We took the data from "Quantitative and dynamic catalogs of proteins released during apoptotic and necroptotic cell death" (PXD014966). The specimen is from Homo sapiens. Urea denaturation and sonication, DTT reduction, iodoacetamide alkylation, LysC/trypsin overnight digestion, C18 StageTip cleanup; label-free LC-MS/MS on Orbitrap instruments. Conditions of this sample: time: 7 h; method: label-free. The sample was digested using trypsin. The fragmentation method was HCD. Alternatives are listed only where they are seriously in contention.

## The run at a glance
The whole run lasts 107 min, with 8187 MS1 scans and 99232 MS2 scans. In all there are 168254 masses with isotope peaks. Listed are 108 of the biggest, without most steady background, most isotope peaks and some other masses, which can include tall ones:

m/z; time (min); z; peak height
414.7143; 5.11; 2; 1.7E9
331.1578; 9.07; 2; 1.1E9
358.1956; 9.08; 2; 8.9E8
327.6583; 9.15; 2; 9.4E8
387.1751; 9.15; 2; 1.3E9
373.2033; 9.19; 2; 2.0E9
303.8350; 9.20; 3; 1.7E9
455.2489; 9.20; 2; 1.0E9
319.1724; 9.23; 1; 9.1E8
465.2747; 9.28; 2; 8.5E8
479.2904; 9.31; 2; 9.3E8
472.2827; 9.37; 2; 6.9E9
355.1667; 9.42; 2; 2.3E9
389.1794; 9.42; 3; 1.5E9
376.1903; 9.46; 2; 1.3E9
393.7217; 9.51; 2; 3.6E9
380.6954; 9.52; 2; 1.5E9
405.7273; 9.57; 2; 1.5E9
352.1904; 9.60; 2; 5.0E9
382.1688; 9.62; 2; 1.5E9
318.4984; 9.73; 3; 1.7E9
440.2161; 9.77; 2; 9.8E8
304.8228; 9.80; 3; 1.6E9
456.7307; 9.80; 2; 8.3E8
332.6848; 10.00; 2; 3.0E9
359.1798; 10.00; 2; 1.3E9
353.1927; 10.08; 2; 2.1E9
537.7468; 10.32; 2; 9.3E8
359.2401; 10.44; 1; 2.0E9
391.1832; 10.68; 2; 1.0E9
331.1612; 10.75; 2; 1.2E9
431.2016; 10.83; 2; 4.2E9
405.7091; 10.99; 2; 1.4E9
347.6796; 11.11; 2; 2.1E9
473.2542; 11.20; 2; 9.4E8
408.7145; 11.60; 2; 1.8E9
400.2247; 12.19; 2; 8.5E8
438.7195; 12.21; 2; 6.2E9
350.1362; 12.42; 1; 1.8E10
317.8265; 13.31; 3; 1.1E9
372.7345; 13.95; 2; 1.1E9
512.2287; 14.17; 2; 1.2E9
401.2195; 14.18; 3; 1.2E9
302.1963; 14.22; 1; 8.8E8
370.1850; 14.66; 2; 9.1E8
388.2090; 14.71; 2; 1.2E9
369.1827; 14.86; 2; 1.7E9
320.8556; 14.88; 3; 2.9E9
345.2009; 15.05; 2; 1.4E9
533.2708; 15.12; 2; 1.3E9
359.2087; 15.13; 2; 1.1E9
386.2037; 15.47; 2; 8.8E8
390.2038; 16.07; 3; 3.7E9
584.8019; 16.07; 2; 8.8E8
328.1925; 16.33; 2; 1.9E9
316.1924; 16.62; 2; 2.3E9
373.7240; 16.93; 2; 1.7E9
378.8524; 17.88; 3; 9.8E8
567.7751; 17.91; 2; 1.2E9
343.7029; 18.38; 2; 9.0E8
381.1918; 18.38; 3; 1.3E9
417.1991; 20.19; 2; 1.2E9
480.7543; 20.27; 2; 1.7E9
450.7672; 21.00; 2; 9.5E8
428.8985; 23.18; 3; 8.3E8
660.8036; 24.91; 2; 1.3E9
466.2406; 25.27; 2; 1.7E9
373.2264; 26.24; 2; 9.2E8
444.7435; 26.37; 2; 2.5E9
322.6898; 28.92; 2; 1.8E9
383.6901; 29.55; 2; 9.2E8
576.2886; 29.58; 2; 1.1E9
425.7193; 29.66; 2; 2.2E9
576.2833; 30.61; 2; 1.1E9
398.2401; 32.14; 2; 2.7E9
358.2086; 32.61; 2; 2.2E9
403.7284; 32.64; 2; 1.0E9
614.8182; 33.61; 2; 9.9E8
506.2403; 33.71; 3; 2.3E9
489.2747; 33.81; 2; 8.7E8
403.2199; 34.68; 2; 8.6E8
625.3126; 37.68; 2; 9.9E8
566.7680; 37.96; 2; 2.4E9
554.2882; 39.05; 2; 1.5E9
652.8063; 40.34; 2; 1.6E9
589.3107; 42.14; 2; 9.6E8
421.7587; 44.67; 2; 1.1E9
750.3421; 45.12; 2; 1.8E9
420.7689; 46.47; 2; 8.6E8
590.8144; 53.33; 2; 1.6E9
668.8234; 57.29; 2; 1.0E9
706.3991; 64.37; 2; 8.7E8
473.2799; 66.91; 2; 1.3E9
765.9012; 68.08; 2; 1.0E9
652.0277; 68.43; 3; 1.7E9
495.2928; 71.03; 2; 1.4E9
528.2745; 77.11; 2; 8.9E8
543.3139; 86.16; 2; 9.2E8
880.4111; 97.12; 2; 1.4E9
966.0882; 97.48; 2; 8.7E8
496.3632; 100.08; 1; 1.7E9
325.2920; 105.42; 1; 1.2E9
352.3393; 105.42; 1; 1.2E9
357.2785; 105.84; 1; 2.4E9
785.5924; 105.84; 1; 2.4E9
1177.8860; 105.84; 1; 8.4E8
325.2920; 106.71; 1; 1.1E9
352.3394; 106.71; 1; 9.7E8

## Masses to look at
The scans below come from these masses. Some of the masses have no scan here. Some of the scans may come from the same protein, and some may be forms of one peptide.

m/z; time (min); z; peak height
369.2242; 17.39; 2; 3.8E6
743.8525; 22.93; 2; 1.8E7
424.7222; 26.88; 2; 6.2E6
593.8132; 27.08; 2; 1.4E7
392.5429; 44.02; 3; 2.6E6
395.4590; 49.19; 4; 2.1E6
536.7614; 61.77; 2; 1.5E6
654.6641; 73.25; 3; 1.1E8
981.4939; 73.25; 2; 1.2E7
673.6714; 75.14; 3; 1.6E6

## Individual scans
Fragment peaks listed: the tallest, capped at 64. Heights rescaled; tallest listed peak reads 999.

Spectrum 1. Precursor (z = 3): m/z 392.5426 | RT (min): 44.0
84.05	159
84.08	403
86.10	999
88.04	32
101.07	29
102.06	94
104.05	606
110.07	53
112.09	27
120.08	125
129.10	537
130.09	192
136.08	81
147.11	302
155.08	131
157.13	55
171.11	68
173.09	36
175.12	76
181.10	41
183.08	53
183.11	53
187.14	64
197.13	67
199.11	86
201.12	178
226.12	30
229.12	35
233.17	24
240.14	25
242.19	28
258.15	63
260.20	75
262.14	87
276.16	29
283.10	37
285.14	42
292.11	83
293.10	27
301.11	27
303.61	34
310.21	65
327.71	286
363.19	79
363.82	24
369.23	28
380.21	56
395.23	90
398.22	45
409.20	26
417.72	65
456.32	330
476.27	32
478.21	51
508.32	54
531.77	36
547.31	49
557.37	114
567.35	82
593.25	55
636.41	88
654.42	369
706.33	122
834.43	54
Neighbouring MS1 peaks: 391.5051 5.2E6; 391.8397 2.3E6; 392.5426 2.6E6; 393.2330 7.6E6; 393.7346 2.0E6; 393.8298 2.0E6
Best candidate: LDIKLDSEDK
Estimated probability: 0.99
Annotated peaks: 86.10: imm. L/I, 129.10: y1-H2O, 84.08: imm. K-NH3, 147.11: y1, 130.09: y1-NH3, 201.12: a2, 84.05: imm. E-H2O, 706.33: y6, 102.06: imm. E, 262.14: y2, 417.72: y7(2+), 593.25: y5, 834.43: y7, 478.21: y4, 531.77: y9(2+), 229.12: b2, 88.04: imm. D, 409.20: y7-NH3(2+)

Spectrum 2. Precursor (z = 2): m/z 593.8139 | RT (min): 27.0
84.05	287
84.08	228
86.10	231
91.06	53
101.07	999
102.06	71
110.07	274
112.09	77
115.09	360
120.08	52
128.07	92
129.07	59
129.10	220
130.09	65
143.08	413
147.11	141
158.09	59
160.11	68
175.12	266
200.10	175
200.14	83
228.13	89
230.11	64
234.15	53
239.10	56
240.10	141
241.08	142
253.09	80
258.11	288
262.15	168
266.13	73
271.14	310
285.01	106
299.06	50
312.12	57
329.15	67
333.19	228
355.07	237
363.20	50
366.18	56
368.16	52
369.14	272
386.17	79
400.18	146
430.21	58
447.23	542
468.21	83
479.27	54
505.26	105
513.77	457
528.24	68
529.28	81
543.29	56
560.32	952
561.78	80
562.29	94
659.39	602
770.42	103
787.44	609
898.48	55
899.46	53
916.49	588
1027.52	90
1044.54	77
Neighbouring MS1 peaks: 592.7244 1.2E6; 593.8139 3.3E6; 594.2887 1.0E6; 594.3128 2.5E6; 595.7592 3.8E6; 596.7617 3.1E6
Best candidate: AAQEQVLNASR
Estimated probability: 0.99
Annotated peaks: 101.07: imm. Q, 560.32: y5, 787.44: y7, 659.39: y6, 916.49: y8, 447.23: y4, 513.77: y9-H2O(2+), 143.08: b2, 115.09: a2, 271.14: b3, 258.11: QE internal, 84.05: imm. E-H2O, 175.12: y1, 86.10: imm. L/I, 333.19: y3, 200.10: AQ internal, 262.15: y2, 400.18: b4, 240.10: QE-H2O internal, 770.42: y7-NH3, 1027.52: y9-NH3, 228.13: QV internal, 200.14: QV-CO internal, 386.17: QEQ internal, 1044.54: y9, 112.09: imm. R-NH3, 102.06: imm. E, 528.24: b5, 329.15: AQE internal, 230.11: QE-CO internal, 158.09: y1-NH3, 430.21: y4-NH3, 543.29: y5-NH3, 898.48: y8-H2O, 899.46: y8-NH3, 368.16: QEQ-H2O internal

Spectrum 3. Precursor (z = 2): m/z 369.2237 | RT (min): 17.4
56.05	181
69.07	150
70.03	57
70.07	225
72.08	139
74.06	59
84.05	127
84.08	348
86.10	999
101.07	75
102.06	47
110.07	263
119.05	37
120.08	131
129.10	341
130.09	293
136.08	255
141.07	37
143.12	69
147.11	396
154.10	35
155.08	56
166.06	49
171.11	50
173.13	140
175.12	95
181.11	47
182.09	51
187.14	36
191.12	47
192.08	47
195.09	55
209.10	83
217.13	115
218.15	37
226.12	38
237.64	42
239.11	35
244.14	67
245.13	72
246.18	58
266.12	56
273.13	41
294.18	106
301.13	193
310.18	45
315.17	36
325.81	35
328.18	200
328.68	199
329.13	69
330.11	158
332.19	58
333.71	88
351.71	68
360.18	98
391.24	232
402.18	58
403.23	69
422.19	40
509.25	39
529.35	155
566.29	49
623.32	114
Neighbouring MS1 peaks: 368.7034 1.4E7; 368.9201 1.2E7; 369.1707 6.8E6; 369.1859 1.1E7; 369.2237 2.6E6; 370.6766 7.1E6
Best candidate: none found

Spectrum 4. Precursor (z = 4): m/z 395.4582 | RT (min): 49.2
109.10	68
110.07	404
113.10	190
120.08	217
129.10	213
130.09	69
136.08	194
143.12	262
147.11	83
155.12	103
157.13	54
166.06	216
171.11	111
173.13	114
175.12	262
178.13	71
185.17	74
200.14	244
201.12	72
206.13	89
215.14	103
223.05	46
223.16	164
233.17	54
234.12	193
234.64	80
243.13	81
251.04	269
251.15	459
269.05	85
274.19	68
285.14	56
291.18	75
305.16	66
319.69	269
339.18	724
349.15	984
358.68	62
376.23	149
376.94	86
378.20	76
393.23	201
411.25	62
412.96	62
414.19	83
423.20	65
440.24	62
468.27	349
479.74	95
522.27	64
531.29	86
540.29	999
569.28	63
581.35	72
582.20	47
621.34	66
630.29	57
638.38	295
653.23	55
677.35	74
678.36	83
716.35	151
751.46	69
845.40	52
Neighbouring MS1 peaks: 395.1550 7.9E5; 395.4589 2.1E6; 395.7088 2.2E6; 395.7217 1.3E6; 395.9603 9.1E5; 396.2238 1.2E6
Best candidate: NQDHYAVLGLGHVR
Estimated probability: 0.99
Annotated peaks: 110.07: imm. H, 468.27: y4, 638.38: y6, 319.69: y6(2+), 175.12: y1, 136.08: imm. Y, 376.23: y7(2+), 206.13: y3(2+), 234.64: y4(2+), 291.18: y5(2+), 581.35: y5, 751.46: y7, 274.19: y2, 411.25: y3

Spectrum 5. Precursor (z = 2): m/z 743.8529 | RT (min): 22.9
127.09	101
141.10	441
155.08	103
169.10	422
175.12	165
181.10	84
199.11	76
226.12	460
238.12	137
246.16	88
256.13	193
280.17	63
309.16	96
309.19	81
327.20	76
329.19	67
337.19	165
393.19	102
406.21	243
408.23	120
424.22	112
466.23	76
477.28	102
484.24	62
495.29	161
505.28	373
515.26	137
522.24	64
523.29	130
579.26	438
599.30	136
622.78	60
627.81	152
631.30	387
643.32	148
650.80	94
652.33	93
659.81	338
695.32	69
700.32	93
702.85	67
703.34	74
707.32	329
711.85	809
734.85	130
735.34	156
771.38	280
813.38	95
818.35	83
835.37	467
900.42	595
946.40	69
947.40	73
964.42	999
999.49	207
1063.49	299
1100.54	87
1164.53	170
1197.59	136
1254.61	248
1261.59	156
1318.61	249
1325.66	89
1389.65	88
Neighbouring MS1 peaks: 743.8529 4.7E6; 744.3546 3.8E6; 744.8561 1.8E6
Best candidate: PAGPTVEQQGEM[+15.9949]AR
Estimated probability: 0.99
Annotated peaks: 964.42: y8, 711.85: parent-CH4SO(2+), 900.42: y8-CH4SO, 835.37: y7, 226.12: b3, 141.10: a2, 579.26: y5, 169.10: b2, 631.30: y11(2+), 505.28: b6-H2O, 659.81: y12(2+), 707.32: y6, 1063.49: y9, 771.38: y7-CH4SO, 1318.61: y12, 1254.61: y12-CH4SO, 406.21: b5-H2O, 999.49: y9-CH4SO, 256.13: GPT internal, 1164.53: y10, 175.12: y1, 495.29: a6, 1261.59: y11, 735.34: parent-NH3(2+), 627.81: y12-CH4SO(2+), 643.32: y6-CH4SO, 515.26: y5-CH4SO, 238.12: GPT-H2O internal, 599.30: y11-CH4SO(2+), 1197.59: y11-CH4SO, 523.29: b6, 734.85: parent-H2O(2+), 424.22: b5, 155.08: GP internal, 393.19: y3, 127.09: GP-CO internal, 650.80: y12-H2O(2+), 652.33: b7, 1325.66: y13-CH4SO, 1389.65: y13, 246.16: y2, 1100.54: y10-CH4SO, 181.10: PT-H2O internal, 818.35: y7-NH3, 199.11: PT internal, 947.40: y8-NH3, 695.32: y13(2+), 946.40: y8-H2O, 329.19: y3-CH4SO, 522.24: y4, 622.78: y11-NH3(2+)

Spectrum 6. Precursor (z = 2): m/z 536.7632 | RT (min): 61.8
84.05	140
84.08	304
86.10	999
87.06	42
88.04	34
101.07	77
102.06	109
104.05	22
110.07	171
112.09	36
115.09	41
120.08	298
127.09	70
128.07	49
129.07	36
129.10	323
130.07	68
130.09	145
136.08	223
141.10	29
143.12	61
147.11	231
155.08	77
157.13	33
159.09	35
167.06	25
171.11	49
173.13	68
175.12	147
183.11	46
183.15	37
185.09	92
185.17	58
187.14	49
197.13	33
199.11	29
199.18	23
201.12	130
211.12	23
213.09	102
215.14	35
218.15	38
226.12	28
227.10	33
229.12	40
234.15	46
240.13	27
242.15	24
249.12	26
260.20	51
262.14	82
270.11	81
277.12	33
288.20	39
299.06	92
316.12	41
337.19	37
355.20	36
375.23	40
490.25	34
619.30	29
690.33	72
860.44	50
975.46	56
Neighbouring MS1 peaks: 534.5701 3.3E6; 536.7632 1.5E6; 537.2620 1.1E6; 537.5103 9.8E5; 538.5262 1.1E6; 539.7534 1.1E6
Best candidate: PDGLAEDIDK
Estimated probability: 0.99
Annotated peaks: 86.10: imm. L/I, 129.10: y1-H2O, 84.08: imm. K-NH3, 147.11: y1, 130.09: y1-NH3, 84.05: imm. E-H2O, 102.06: imm. E, 213.09: b2, 185.09: a2, 262.14: y2, 270.11: b3, 690.33: y6, 975.46: y9, 860.44: y8, 316.12: AED internal, 375.23: y3, 490.25: y4, 88.04: imm. D, 619.30: y5, 242.15: GLA internal

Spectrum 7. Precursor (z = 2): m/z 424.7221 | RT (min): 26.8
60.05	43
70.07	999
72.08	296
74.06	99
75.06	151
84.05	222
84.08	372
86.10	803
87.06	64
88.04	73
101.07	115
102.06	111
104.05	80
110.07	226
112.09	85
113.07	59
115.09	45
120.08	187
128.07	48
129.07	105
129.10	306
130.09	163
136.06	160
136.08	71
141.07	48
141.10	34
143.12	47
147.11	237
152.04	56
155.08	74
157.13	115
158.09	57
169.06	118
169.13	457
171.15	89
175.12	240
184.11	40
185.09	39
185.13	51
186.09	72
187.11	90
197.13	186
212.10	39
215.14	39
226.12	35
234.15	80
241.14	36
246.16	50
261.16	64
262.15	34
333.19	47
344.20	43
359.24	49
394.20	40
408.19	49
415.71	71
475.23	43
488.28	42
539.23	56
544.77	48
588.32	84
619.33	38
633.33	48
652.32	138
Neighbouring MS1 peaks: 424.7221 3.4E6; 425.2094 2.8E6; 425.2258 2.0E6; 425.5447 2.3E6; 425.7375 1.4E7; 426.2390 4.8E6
Best candidate: PVLMM[+15.9949]NK
Estimated probability: 0.75
Also possible: PVLM[+15.9949]MNK [0.05]
The site of the modification is ambiguous.
Annotated peaks (best match): 70.07: imm. P, 86.10: imm. L/I, 169.13: a2, 84.08: imm. K-NH3, 129.10: y1-H2O, 72.08: imm. V, 147.11: y1, 197.13: b2, 130.09: y1-NH3, 652.32: y5, 588.32: y5-CH4SO, 104.05: imm. M, 87.06: imm. N, 261.16: y2, 539.23: y4, 408.19: y3, 344.20: y3-CH4SO, 475.23: y4-CH4SO

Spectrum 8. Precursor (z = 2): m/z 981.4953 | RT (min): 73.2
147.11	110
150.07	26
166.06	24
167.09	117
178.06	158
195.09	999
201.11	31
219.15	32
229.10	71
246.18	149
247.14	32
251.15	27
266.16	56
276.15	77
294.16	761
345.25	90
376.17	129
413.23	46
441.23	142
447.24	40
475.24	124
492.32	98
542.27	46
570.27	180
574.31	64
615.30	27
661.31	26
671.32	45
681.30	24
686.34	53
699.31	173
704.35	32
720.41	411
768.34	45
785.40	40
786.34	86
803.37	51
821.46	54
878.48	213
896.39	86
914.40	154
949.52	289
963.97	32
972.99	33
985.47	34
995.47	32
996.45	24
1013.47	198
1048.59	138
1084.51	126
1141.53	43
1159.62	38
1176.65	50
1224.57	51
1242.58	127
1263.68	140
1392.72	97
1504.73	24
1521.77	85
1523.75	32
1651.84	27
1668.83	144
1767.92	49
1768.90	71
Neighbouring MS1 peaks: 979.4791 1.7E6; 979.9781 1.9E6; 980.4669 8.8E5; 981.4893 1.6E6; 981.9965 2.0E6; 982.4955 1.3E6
Best candidate: GHVFEESQVAGTPMFVVK
Estimated probability: 0.99
Annotated peaks: 195.09: b2, 294.16: b3, 720.41: y6, 949.52: y9, 878.48: y8, 1013.47: b9, 570.27: b5, 699.31: b6, 914.40: b8, 246.18: y2, 1668.83: y15, 441.23: b4, 1263.68: y12, 1048.59: y10, 376.17: PMF internal, 1242.58: b12, 1084.51: b10, 475.24: PMFV internal, 167.09: a2, 147.11: y1, 492.32: y4, 1392.72: y13, 345.25: y3, 786.34: b7, 896.39: b8-H2O, 1521.77: y14, 276.15: b3-H2O, 229.10: PM internal, 574.31: PMFVV internal, 266.16: a3, 821.46: y7, 1224.57: b12-H2O, 1176.65: y11, 542.27: a5, 413.23: a4, 671.32: a6, 768.34: b7-H2O, 1141.53: b11, 1159.62: y11-NH3, 972.99: parent-NH3(2+), 247.14: VF internal, 995.47: b9-H2O, 219.15: VF-CO internal, 201.11: PM-CO internal, 661.31: b13-H2O(2+), 996.45: b9-NH3, 681.30: b6-H2O, 1504.73: y14-NH3

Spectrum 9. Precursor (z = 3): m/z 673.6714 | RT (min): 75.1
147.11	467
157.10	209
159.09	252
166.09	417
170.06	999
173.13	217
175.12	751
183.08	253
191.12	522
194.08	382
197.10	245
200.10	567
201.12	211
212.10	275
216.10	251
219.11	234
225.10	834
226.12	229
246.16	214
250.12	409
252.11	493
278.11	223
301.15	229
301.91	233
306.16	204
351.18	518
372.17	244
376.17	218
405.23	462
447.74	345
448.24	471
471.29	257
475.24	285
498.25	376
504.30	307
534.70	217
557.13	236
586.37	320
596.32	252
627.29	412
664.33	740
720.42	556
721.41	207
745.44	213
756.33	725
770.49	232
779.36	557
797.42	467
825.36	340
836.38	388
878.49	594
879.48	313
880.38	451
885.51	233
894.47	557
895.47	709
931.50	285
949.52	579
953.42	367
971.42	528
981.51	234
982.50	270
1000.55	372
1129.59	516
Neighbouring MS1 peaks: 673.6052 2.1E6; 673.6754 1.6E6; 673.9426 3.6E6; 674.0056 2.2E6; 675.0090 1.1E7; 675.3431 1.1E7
Relative to scan 8, the neutral mass is about 57.02 Da heavier. The peaks in common include that scan's y1, y6, y8 and y9. Shifted by that mass: scan 8's b2 to 252.11, b3 to 351.18, b4 to 498.25, b5 to 627.29, b6 to 756.33.
Best candidate: [+57.0215]-GHVFEESQVAGTPMFVVK
Estimated probability: 0.80
Also possible: GH[+57.0215]VFEESQVAGTPMFVVK [0.10]
The site of the modification is ambiguous.
Annotated peaks (best match): 756.33: b6, 878.49: y8, 949.52: y9, 720.42: y6, 971.42: b8, 351.18: b3, 252.11: b2, 147.11: y1, 627.29: b5, 498.25: b4, 953.42: b8-H2O, 825.36: b7-H2O, 475.24: PMFV internal, 931.50: y9-H2O, 376.17: PMF internal, 173.13: y3(2+)

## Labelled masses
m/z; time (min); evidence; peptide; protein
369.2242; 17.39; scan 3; unknown; -
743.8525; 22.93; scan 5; PAGPTVEQQGEM[+15.9949]AR; ALDH18A1
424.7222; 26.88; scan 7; PVLMM[+15.9949]NK (uncertain); EEF2, if the peptide is right
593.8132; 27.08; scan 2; AAQEQVLNASR; DNAJC2
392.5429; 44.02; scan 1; LDIKLDSEDK; EEF2
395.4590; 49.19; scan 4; NQDHYAVLGLGHVR; DNAJC2
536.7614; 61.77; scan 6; PDGLAEDIDK; EEF2
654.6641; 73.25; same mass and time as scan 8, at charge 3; GHVFEESQVAGTPMFVVK; EEF2
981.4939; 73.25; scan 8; GHVFEESQVAGTPMFVVK; EEF2
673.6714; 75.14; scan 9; [+57.0215]-GHVFEESQVAGTPMFVVK (site uncertain); EEF2

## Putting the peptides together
- Scans 1, 6, 8 and 9: 3 peptides of Elongation factor 2 (EEF2, P13639). These scans cover residues 319-328, 610-619 and 768-785 of its 858 residues. Scan 7 may belong here too.
- Scans 2 and 4: 2 peptides of DnaJ homolog subfamily C member 2 (DNAJC2, Q99543). These scans cover residues 86-99 and 608-618 of its 621 residues.